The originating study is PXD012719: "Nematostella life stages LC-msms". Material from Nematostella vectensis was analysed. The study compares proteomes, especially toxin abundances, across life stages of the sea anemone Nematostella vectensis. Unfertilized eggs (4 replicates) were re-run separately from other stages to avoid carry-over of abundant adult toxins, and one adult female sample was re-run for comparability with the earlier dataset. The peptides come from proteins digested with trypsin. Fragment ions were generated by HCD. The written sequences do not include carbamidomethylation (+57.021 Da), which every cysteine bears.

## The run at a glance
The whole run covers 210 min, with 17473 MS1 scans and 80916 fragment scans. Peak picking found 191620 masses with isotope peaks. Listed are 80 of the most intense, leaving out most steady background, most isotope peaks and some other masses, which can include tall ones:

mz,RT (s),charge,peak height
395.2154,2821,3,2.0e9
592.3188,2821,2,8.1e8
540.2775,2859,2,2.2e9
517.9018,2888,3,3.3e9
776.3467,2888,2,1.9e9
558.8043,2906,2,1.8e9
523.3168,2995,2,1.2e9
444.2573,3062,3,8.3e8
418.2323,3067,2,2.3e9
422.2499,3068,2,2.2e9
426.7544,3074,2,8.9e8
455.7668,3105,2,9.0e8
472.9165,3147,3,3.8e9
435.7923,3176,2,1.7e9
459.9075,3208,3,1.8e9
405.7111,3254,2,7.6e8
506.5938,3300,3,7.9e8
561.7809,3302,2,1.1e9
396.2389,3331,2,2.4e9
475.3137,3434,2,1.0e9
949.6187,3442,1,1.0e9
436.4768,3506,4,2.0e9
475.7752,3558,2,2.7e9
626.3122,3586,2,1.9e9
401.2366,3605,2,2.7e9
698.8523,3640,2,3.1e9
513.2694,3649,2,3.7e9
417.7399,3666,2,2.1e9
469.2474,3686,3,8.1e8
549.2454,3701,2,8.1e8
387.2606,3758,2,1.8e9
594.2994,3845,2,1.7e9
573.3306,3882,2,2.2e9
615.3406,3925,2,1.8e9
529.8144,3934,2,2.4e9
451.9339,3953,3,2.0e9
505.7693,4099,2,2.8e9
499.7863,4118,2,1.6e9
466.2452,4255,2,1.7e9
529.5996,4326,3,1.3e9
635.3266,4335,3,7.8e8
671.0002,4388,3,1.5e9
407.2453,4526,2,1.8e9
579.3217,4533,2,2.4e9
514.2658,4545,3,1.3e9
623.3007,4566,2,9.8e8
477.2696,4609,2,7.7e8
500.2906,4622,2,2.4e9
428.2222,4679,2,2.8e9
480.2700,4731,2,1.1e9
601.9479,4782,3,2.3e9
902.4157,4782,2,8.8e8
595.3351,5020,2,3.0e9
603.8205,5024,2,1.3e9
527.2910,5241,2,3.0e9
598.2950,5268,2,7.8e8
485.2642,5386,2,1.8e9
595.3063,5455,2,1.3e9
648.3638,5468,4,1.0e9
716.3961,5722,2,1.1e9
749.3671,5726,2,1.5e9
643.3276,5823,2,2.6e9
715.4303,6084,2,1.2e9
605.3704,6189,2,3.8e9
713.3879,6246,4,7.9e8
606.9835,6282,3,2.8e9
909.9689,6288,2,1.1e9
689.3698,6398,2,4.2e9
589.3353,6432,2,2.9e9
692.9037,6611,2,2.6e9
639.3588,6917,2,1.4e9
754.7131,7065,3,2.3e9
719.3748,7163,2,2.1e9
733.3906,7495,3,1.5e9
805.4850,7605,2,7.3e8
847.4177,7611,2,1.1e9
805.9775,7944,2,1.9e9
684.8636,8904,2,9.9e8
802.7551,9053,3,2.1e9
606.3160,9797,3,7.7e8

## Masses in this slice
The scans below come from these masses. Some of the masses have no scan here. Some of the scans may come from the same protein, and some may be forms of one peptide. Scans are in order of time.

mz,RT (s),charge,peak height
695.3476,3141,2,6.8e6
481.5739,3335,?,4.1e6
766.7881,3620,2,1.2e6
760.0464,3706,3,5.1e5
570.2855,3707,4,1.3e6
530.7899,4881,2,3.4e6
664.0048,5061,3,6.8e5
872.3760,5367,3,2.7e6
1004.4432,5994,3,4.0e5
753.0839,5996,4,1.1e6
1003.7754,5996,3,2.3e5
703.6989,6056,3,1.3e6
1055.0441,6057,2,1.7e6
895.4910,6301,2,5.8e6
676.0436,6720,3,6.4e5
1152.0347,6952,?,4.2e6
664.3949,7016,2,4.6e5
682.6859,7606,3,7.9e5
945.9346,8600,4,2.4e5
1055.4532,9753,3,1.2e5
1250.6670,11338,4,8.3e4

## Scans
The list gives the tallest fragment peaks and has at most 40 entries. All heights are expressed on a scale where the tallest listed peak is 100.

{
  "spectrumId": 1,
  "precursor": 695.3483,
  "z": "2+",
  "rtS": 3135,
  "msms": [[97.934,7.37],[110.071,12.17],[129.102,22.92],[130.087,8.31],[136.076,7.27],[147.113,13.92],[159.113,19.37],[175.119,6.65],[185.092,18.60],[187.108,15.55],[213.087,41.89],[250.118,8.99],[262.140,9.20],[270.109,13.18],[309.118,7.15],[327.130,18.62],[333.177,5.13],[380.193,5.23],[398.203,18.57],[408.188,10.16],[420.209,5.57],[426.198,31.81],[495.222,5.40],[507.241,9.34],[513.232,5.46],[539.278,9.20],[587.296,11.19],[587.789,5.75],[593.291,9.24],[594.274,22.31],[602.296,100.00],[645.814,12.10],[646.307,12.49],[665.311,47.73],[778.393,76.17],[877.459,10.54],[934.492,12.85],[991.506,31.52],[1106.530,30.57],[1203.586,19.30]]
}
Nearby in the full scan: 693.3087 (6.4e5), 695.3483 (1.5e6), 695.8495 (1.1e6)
Fragment ions:
  147.113 y(1)
  262.140 y(2)
  333.177 y(3)
  420.209 y(4)
  507.241 y(5)
  594.274 y(6)
  665.311 y(7)
  778.393 y(8)
  877.459 y(9)
  934.492 y(10)
  991.506 y(11)
  1106.530 y(12)
  1203.586 y(13)
  602.296 y(13) 2+
  645.814 y(14) 2+
  187.108 b(2)
  513.232 b(6)
  129.102 y(1)-H2O
  130.087 y(1)-NH3
  593.291 y(13)-H2O 2+
  495.222 b(6)-H2O
  159.113 a(2)
  185.092 int(SP)
  213.087 int(PD)
  270.109 int(PDG)
  327.130 int(PDGG)
  426.198 int(PDGGV)
Plausible peptides:
1. VSPDGGVIASSSADK (prob. 99%)
Source protein: WD40 repeat-like protein (NEMVEDRAFT_v1g94209, A7RUR9)

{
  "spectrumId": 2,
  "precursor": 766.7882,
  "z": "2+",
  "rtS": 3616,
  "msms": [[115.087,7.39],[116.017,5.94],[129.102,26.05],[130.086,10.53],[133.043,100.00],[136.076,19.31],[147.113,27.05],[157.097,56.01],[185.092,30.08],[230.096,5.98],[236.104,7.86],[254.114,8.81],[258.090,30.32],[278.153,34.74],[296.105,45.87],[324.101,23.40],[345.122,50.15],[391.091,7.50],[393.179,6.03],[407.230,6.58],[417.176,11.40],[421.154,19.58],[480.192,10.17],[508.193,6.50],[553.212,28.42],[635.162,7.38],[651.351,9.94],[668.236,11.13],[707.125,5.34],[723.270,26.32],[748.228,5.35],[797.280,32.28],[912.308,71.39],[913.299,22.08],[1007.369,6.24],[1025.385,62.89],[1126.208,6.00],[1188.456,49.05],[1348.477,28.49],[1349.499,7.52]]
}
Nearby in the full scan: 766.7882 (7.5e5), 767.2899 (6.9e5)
Fragment ions:
  147.113 y(1)
  278.153 y(2)
  393.179 y(3)
  553.212 y(4)
  668.236 y(5)
  797.280 y(6)
  912.308 y(7)
  1025.385 y(8)
  1188.456 y(9)
  1348.477 y(10)
  723.270 y(11) 2+
  185.092 b(2)
  345.122 b(3)
  508.193 b(4)
  129.102 y(1)-H2O
  130.086 y(1)-NH3
  1007.369 y(8)-H2O
  157.097 a(2)
  480.192 a(4)
  230.096 int(PC-CO)
  258.090 int(PC)
  296.105 int(CY-CO)
  324.101 int(CY)
  391.091 int(DCD)
  421.154 int(PCY)
  133.043 immonium C(cam)
  136.076 immonium Y
Plausible peptides:
1. SPCYIDEDCDMK (prob. 99%)
Source protein: Aldehyde dehydrogenase domain-containing protein (NEMVEDRAFT_v1g170078, A7SFM8)

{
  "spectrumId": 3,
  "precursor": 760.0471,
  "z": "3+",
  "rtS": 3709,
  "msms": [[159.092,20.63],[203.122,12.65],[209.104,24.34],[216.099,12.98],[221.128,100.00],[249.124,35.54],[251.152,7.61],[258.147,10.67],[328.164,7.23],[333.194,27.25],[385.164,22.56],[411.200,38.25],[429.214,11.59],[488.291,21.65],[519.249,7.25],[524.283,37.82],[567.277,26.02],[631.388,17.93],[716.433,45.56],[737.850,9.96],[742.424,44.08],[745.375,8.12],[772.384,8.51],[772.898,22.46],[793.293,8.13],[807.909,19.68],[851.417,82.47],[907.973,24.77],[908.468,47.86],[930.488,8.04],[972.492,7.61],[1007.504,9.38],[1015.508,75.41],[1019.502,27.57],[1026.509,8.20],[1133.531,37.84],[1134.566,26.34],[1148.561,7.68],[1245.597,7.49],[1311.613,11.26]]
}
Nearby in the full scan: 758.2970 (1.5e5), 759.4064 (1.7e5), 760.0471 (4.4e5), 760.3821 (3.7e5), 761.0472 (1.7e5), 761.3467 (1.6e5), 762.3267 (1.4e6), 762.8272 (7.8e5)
Fragment ions:
  488.291 y(4)
  745.375 y(6)
  930.488 y(8)
  772.384 y(14) 2+
  807.909 y(15) 2+
  851.417 y(16) 2+
  907.973 y(17) 2+
  1015.508 y(19) 2+
  249.124 b(2)
  221.128 a(2)
  908.468 y(17) 2+ isotope
Plausible peptides:
1. TFSQLSASASRPDGKPCPPFK (prob. 90%)
Source protein: Replication factor C subunit 4 (NEMVEDRAFT_v1g166761, A7S5R5)

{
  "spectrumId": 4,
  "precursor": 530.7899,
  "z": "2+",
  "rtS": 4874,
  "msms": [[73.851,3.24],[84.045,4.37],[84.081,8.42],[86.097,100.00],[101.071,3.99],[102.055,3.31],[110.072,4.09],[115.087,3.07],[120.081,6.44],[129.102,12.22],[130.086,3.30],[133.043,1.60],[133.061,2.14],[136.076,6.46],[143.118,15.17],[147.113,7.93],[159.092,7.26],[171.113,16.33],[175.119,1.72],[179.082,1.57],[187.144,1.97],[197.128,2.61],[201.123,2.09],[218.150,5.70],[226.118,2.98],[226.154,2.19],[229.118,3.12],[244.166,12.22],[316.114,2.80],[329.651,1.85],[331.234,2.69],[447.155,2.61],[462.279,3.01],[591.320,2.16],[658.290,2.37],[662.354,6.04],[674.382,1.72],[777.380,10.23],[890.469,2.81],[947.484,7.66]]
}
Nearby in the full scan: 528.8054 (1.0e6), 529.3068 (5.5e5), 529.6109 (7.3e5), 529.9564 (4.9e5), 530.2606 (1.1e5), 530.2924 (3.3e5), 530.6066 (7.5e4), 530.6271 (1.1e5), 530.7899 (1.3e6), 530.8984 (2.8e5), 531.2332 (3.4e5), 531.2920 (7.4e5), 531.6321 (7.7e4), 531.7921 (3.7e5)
Fragment ions:
  147.113 y(1)
  218.150 y(2)
  331.234 y(3)
  462.279 y(4)
  591.320 y(5)
  662.354 y(6)
  777.380 y(7)
  890.469 y(8)
  947.484 y(9)
  171.113 b(2)
  129.102 y(1)-H2O
  130.086 y(1)-NH3
  201.123 y(2)-NH3
  143.118 a(2)
  229.118 int(LD)
  316.114 int(DAE)
  447.155 int(DAEM)
  84.045 immonium E-H2O
  84.081 immonium K-NH3
  86.097 immonium L/I
  102.055 immonium E
Plausible peptides:
1. LGLDAEMIAK (prob. 99%)
Source protein: 3-hydroxyisobutyrate dehydrogenase (NEMVEDRAFT_v1g178116, A7RHX8)

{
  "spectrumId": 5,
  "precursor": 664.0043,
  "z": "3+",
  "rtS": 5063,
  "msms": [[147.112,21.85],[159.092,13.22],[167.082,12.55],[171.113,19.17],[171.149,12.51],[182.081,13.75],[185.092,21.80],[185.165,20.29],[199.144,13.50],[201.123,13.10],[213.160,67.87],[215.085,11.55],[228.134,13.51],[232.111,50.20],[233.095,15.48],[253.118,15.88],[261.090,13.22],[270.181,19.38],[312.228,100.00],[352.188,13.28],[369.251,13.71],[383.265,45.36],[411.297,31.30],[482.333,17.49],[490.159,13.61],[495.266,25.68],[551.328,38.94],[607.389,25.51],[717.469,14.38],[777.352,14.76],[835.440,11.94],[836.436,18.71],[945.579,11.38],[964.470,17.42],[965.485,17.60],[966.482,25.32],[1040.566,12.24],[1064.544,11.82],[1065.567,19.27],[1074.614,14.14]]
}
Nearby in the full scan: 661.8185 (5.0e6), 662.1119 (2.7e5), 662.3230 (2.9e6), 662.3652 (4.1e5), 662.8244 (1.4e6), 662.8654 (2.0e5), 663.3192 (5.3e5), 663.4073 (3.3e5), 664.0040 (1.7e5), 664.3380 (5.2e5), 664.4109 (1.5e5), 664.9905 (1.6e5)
Fragment ions:
  147.112 y(1)
  717.469 y(6)
  945.579 y(8)
  1074.614 y(9)
  490.159 b(4)
  232.111 a(2)
Plausible peptides:
1. CVDDVAQQEEVVMVLKK (prob. 90%)
Source protein: Replication factor C subunit 4 (NEMVEDRAFT_v1g166761, A7S5R5)

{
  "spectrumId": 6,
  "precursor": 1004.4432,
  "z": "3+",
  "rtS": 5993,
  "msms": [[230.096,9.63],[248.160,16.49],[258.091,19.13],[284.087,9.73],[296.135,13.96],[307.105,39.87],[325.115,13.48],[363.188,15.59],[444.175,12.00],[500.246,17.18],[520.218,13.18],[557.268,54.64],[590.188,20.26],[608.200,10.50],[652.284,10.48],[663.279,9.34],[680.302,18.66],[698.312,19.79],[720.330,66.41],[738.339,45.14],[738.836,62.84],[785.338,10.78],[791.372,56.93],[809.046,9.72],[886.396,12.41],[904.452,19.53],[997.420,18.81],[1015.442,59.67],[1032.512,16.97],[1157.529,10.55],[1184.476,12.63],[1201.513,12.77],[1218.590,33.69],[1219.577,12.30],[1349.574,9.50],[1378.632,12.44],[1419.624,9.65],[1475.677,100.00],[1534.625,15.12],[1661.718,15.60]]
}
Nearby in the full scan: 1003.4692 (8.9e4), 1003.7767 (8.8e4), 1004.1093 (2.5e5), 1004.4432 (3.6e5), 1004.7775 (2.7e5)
Fragment ions:
  248.160 y(2)
  363.188 y(3)
  500.246 y(4)
  557.268 y(5)
  720.330 y(6)
  791.372 y(7)
  904.452 y(8)
  1032.512 y(9)
  1218.590 y(10)
  1378.632 y(11)
  1475.677 y(12)
  738.339 y(12) 2+
  296.135 b(3)
  698.312 b(7)
  785.338 b(8)
  886.396 b(9)
  1015.442 b(10)
  1201.513 b(11)
  1419.624 b(13)
  680.302 b(7)-H2O
  997.420 b(10)-H2O
  230.096 int(PC-CO)
  258.091 int(PC)
  520.218 int(WFAD)
  738.836 y(12) 2+ isotope
Plausible peptides:
1. GHTSDTVSTEWFADPCWQLAYGHDTK with an M+2 precursor (prob. 99%)
Source protein: Uncharacterized protein (NEMVEDRAFT_v1g239950, A7RQD5)

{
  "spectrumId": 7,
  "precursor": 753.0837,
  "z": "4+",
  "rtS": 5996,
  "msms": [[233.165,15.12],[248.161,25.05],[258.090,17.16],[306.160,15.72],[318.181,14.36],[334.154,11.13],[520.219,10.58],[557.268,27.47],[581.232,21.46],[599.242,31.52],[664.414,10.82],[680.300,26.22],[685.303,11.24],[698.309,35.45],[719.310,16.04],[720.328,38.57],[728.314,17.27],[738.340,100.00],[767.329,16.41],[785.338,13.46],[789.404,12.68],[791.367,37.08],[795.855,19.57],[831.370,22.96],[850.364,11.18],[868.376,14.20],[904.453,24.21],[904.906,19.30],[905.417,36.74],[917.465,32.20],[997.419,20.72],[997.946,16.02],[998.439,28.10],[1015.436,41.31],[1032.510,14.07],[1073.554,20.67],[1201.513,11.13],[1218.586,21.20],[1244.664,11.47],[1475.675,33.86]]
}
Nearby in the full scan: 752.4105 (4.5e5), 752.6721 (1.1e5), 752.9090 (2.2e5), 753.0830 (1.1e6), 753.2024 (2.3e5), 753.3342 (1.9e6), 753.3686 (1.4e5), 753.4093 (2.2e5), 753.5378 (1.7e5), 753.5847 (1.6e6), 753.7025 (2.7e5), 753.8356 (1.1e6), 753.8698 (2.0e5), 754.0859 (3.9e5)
Fragment ions:
  248.161 y(2)
  557.268 y(5)
  720.328 y(6)
  791.367 y(7)
  904.453 y(8)
  1032.510 y(9)
  1218.586 y(10)
  1475.675 y(12)
  738.340 y(12) 2+
  795.855 y(13) 2+
  831.370 y(14) 2+
  904.906 y(15) 2+
  997.946 y(16) 2+
  599.242 b(6)
  698.309 b(7)
  785.338 b(8)
  1015.436 b(10)
  1201.513 b(11)
  581.232 b(6)-H2O
  680.300 b(7)-H2O
  767.329 b(8)-H2O
  868.376 b(9)-H2O
  997.419 b(10)-H2O
  258.090 int(PC)
  306.160 int(WF-CO)
  334.154 int(WF)
  520.219 int(WFAD)
  998.439 y(16) 2+ isotope
Plausible peptides:
1. GHTSDTVSTEWFADPCWQLAYGHDTK (prob. 99%)
Source protein: Uncharacterized protein (NEMVEDRAFT_v1g239950, A7RQD5)

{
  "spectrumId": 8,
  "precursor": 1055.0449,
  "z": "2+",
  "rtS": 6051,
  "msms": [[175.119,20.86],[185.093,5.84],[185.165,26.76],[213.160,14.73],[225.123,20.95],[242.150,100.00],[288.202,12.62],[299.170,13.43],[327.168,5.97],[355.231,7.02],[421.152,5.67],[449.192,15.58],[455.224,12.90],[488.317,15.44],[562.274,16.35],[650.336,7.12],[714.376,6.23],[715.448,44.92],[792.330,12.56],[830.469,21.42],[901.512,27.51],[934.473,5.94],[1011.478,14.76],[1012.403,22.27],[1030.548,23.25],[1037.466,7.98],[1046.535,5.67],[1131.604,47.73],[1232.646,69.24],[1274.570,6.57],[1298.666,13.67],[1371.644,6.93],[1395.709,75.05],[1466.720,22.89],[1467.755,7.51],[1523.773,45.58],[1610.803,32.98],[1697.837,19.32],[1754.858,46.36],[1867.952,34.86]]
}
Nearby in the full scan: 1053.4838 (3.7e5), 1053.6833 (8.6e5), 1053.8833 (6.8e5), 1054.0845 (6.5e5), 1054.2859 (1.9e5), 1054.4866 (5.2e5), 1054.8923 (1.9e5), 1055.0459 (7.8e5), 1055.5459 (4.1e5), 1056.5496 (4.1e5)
Fragment ions:
  175.119 y(1)
  288.202 y(2)
  488.317 y(4)
  715.448 y(6)
  830.469 y(7)
  901.512 y(8)
  1030.548 y(9)
  1131.604 y(10)
  1232.646 y(11)
  1395.709 y(12)
  1523.773 y(14)
  1610.803 y(15)
  1697.837 y(16)
  1754.858 y(17)
  1867.952 y(18)
  934.473 y(18) 2+
  242.150 b(2)
  355.231 b(3)
  714.376 b(8)
  225.123 b(2)-NH3
  1046.535 precursor-NH3 2+
  299.170 int(QLG)
Plausible peptides:
1. IQLGSSGAYTTEADNLSIIR (prob. 99%)
Source protein: Uncharacterized protein (NEMVEDRAFT_v1g239950, A7RQD5)

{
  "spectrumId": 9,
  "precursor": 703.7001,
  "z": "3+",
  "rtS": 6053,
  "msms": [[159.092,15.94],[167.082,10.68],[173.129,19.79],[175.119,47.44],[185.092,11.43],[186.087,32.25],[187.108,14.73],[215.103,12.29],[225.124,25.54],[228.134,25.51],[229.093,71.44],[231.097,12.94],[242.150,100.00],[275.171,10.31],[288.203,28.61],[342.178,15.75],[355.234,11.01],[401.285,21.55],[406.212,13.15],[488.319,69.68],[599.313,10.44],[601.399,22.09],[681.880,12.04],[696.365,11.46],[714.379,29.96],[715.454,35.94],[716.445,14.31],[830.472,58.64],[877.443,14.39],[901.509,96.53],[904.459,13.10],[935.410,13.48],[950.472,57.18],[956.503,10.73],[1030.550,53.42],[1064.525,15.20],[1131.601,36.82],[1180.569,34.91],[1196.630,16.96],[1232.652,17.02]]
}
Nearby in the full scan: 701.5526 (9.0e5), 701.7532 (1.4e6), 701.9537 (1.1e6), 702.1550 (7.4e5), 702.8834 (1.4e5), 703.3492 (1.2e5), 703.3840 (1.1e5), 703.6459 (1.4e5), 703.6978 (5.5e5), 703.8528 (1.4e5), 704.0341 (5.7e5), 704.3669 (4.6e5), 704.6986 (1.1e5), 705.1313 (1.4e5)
Same neutral mass as scan 8, in a different charge state and at about the same time. Recurring here: scan 8's y(1), y(2), y(4), y(7), y(8), y(9), y(10) and y(11).
Fragment ions:
  175.119 y(1)
  288.203 y(2)
  401.285 y(3)
  488.319 y(4)
  601.399 y(5)
  830.472 y(7)
  901.509 y(8)
  1030.550 y(9)
  1131.601 y(10)
  1232.652 y(11)
  242.150 b(2)
  355.234 b(3)
  714.379 b(8)
  877.443 b(9)
  225.124 b(2)-NH3
  696.365 b(8)-H2O
  228.134 int(NL)
  231.097 int(TE)
Plausible peptides:
1. IQLGSSGAYTTEADNLSIIR (prob. 99%)
Source protein: Uncharacterized protein (NEMVEDRAFT_v1g239950, A7RQD5)

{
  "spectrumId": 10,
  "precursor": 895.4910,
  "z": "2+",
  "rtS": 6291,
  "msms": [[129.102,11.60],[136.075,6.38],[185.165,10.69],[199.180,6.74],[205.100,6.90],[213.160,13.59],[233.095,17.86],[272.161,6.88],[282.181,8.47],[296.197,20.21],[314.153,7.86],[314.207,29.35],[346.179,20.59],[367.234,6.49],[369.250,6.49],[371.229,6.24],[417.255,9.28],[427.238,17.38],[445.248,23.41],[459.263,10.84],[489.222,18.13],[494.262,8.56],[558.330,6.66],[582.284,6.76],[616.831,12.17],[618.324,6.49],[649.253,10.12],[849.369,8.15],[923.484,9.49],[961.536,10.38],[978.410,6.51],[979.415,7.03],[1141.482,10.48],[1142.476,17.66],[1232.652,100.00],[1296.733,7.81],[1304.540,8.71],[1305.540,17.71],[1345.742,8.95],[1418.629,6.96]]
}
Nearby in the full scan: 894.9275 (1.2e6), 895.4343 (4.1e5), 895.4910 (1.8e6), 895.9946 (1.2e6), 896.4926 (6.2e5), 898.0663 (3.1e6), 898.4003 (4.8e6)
Fragment ions:
  961.536 y(8)
  1232.652 y(11)
  616.831 y(11) 2+
  1345.742 y(12)
  213.160 b(2)
  314.207 b(3)
  445.248 b(4)
  558.330 b(5)
  129.102 y(1)-H2O
  296.197 b(3)-H2O
  427.238 b(4)-H2O
  185.165 a(2)
  417.255 a(4)
  205.100 int(TM-CO)
  233.095 int(TM)
  346.179 int(TML)
  136.075 immonium Y
Plausible peptides:
1. IVTMLPSSPNVIEVYK (prob. 90%)
Source protein: 3-hydroxyisobutyrate dehydrogenase (NEMVEDRAFT_v1g178116, A7RHX8)

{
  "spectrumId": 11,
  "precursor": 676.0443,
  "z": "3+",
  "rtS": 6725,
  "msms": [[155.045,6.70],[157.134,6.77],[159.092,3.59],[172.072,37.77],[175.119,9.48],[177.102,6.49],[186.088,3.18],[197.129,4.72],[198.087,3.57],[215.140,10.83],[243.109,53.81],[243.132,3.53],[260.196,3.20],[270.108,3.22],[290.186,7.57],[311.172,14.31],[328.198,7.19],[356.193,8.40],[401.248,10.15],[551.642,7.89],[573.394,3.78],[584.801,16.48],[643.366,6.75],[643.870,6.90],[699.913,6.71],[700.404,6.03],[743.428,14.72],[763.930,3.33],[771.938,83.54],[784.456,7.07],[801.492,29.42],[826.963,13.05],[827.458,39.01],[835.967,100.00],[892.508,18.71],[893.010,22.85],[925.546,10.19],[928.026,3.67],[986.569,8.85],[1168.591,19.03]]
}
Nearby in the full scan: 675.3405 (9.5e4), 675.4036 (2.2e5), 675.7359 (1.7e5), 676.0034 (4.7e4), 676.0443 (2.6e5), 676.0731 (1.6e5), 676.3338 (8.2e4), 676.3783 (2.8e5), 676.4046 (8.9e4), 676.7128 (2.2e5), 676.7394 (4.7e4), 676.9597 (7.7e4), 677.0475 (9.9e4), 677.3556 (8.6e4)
Fragment ions:
  175.119 y(1)
  643.366 y(12) 2+
  699.913 y(13) 2+
  743.428 y(14) 2+
  771.938 y(15) 2+
  835.967 y(16) 2+
  892.508 y(17) 2+
  928.026 y(18) 2+
  172.072 b(2)
  243.109 b(3)
  356.193 b(4)
  826.963 y(16)-H2O 2+
  827.458 y(16)-NH3 2+
  155.045 b(2)-NH3
  328.198 a(4)
  186.088 int(NA)
  197.129 int(IT-H2O)
  215.140 int(IT)
  643.870 y(12) 2+ isotope
  893.010 y(17) 2+ isotope
Plausible peptides:
1. GNAIQGSLNGLITAIQSGRR (prob. 90%)
Source protein: Uncharacterized protein (NEMVEDRAFT_v1g239950, A7RQD5)

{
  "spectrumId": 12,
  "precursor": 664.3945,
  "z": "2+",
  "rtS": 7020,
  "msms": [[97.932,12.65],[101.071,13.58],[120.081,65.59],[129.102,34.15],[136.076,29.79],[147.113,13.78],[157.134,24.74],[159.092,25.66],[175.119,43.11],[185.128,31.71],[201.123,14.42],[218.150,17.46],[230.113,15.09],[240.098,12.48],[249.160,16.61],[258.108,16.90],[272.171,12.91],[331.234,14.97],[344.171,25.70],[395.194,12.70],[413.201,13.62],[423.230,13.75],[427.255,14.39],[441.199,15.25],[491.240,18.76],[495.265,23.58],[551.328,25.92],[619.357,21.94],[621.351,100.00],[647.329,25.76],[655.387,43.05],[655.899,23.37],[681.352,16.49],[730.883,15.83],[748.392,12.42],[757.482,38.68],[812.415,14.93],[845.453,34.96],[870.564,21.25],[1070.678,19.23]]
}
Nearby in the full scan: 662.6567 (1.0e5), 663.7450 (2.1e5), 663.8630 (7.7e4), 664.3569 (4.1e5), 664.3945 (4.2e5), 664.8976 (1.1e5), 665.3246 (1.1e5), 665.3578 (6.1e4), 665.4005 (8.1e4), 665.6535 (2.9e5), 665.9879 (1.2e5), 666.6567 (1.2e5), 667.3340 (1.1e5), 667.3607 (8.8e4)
Fragment ions:
  147.113 y(1)
  218.150 y(2)
  331.234 y(3)
  757.482 y(7)
  870.564 y(8)
  1070.678 y(10)
  258.108 b(2)
  129.102 y(1)-H2O
  201.123 y(2)-NH3
  240.098 b(2)-H2O
  441.199 b(4)-NH3
  101.071 a(1)
  230.113 a(2)
  655.387 precursor-H2O 2+
  427.255 int(IAEI)
Plausible peptides:
1. QETVIAEILLAK (prob. 99%)
Source protein: Aldehyde dehydrogenase domain-containing protein (NEMVEDRAFT_v1g170078, A7SFM8)

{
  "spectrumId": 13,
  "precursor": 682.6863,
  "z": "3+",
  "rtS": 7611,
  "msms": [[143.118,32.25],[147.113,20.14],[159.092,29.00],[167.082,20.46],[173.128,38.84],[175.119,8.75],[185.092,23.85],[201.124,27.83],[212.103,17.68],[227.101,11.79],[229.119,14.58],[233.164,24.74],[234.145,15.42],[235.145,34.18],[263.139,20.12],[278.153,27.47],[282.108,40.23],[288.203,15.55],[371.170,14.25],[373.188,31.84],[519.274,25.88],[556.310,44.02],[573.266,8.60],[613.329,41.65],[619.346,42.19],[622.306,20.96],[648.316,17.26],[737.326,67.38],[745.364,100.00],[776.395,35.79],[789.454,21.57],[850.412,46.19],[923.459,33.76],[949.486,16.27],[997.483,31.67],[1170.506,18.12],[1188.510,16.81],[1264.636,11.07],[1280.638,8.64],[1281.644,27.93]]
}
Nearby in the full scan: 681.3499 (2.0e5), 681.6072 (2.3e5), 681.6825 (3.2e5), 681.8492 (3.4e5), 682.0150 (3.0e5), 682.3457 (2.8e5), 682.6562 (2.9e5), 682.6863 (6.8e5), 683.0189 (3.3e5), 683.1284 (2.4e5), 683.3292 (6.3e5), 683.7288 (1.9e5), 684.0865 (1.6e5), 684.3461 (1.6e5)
Fragment ions:
  147.113 y(1)
  556.310 y(6)
  613.329 y(7)
  776.395 y(8)
  923.459 y(9)
  201.124 b(2)
  173.128 a(2)
Plausible peptides:
1. SLEGADLPNLLFYGPPGTGK (prob. 90%)
Source protein: Replication factor C subunit 4 (NEMVEDRAFT_v1g166761, A7S5R5)

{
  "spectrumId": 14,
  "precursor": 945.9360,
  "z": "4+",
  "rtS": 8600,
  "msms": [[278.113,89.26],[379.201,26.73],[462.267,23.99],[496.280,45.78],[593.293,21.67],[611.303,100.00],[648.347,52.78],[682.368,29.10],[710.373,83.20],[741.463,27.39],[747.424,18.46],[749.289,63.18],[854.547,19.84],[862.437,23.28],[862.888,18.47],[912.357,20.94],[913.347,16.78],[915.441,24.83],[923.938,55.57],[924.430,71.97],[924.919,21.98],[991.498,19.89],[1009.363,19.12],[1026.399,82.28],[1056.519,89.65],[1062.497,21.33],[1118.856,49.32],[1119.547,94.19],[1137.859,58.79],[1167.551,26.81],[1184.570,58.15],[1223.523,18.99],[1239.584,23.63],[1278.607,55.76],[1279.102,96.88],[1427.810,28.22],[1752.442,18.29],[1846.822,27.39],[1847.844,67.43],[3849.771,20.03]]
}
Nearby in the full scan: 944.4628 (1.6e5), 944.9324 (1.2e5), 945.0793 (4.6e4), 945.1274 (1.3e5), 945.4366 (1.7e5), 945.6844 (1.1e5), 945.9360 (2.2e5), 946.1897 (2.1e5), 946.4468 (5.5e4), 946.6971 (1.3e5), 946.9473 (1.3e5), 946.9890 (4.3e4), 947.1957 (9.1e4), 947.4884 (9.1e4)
Fragment ions:
  379.201 y(3)
  1056.519 y(10)
  1184.570 y(11)
  1846.822 y(17)
  923.938 y(17) 2+
  1278.607 y(24) 2+
  749.289 b(6)
  912.357 b(7)
  1026.399 b(8)
  1167.551 y(11)-NH3
  1009.363 b(8)-NH3
  496.280 int(PGVLE)
  611.303 int(PGVLED)
  1279.102 y(24) 2+ isotope
Plausible peptides:
1. CWSSEVYNPVPGVLEDVPSSNNYQGGFMTALMTK with an M+3 precursor (prob. 25%)
2. CWSSEVYNPVPGVLEDVPSSN(deam)NYQGGFMTALMTK with an M+2 precursor (prob. 20%)
3. CWSSEVYNPVPGVLEDVPSSNN(deam)YQGGFMTALMTK with an M+2 precursor (prob. 10%)
Source protein: 3-hydroxyisobutyrate dehydrogenase (NEMVEDRAFT_v1g178116, A7RHX8), if the peptide is right

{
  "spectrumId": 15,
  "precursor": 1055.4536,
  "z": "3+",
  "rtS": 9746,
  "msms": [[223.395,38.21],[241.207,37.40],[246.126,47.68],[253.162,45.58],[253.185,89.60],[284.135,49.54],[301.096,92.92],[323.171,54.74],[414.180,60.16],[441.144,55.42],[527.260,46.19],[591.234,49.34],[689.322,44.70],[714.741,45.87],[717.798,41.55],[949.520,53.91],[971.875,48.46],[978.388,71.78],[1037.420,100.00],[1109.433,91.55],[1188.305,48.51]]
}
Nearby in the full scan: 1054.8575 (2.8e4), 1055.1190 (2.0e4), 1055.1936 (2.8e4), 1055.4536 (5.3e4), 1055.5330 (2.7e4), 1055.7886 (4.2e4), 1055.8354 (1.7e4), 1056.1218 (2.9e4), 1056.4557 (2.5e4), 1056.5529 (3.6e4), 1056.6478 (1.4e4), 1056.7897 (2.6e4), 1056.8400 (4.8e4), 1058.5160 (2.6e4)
Fragment ions:
  284.135 y(3)
  591.234 y(5)
  978.388 y(8)
  1109.433 y(9)
  1037.420 b(9)
  246.126 a(2)
Plausible peptides:
1. CLIDGADEYLQVLSMCSVMMQQFCHAG with an M+1 precursor (prob. 60%)
Source protein: Replication factor C subunit 4 (NEMVEDRAFT_v1g166761, A7S5R5), if the peptide is right

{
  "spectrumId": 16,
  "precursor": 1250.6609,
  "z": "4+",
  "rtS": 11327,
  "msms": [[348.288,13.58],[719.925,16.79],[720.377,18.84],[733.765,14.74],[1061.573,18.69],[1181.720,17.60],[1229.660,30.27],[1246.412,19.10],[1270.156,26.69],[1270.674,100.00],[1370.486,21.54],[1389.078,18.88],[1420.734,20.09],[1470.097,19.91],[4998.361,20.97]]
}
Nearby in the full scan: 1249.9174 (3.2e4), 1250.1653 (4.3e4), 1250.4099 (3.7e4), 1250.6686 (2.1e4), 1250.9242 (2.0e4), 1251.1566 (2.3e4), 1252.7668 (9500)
Fragment ions: none made
Plausible peptides: not identified

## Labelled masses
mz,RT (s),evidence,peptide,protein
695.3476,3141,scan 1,VSPDGGVIASSSADK,WD40 repeat-like protein (A7RUR9)
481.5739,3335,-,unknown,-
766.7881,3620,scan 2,SPCYIDEDCDMK,Aldehyde dehydrogenase domain-containing protein (A7SFM8)
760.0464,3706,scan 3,TFSQLSASASRPDGKPCPPFK,Replication factor C subunit 4 (A7S5R5)
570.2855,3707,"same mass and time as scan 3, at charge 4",TFSQLSASASRPDGKPCPPFK,Replication factor C subunit 4 (A7S5R5)
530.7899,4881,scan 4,LGLDAEMIAK,3-hydroxyisobutyrate dehydrogenase (A7RHX8)
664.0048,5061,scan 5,CVDDVAQQEEVVMVLKK,Replication factor C subunit 4 (A7S5R5)
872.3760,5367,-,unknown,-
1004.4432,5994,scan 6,GHTSDTVSTEWFADPCWQLAYGHDTK with an M+2 precursor,Uncharacterized protein (A7RQD5)
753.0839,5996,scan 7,GHTSDTVSTEWFADPCWQLAYGHDTK,Uncharacterized protein (A7RQD5)
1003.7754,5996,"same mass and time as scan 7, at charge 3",GHTSDTVSTEWFADPCWQLAYGHDTK,Uncharacterized protein (A7RQD5)
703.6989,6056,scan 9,IQLGSSGAYTTEADNLSIIR,Uncharacterized protein (A7RQD5)
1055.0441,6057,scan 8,IQLGSSGAYTTEADNLSIIR,Uncharacterized protein (A7RQD5)
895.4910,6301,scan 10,IVTMLPSSPNVIEVYK,3-hydroxyisobutyrate dehydrogenase (A7RHX8)
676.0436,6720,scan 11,GNAIQGSLNGLITAIQSGRR,Uncharacterized protein (A7RQD5)
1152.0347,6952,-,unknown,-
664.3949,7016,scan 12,QETVIAEILLAK,Aldehyde dehydrogenase domain-containing protein (A7SFM8)
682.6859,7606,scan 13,SLEGADLPNLLFYGPPGTGK,Replication factor C subunit 4 (A7S5R5)
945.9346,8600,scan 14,CWSSEVYNPVPGVLEDVPSSNNYQGGFMTALMTK with an M+3 precursor (only a guess),"3-hydroxyisobutyrate dehydrogenase (A7RHX8), if the peptide is right"
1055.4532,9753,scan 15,CLIDGADEYLQVLSMCSVMMQQFCHAG with an M+1 precursor (uncertain),"Replication factor C subunit 4 (A7S5R5), if the peptide is right"
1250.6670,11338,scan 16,unknown,-

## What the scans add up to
- Scans 2 and 12: 2 peptides of Aldehyde dehydrogenase domain-containing protein (NEMVEDRAFT_v1g170078, A7SFM8). These scans cover residues 61-72 and 219-230 of its 490 residues.
- Scans 3, 5 and 13: 3 peptides of Replication factor C subunit 4 (NEMVEDRAFT_v1g166761, A7S5R5). These scans cover residues 41-77 and 118-138 of its 357 residues. Scan 15 may belong here too.
- Scans 4 and 10: 2 peptides of 3-hydroxyisobutyrate dehydrogenase (NEMVEDRAFT_v1g178116, A7RHX8). These scans cover residues 92-107 and 226-235 of its 327 residues. Scan 14 may belong here too.
- Scans 6, 7, 8, 9 and 11: 3 peptides of Uncharacterized protein (NEMVEDRAFT_v1g239950, A7RQD5). These scans cover residues 258-303 and 306-325 of its 513 residues.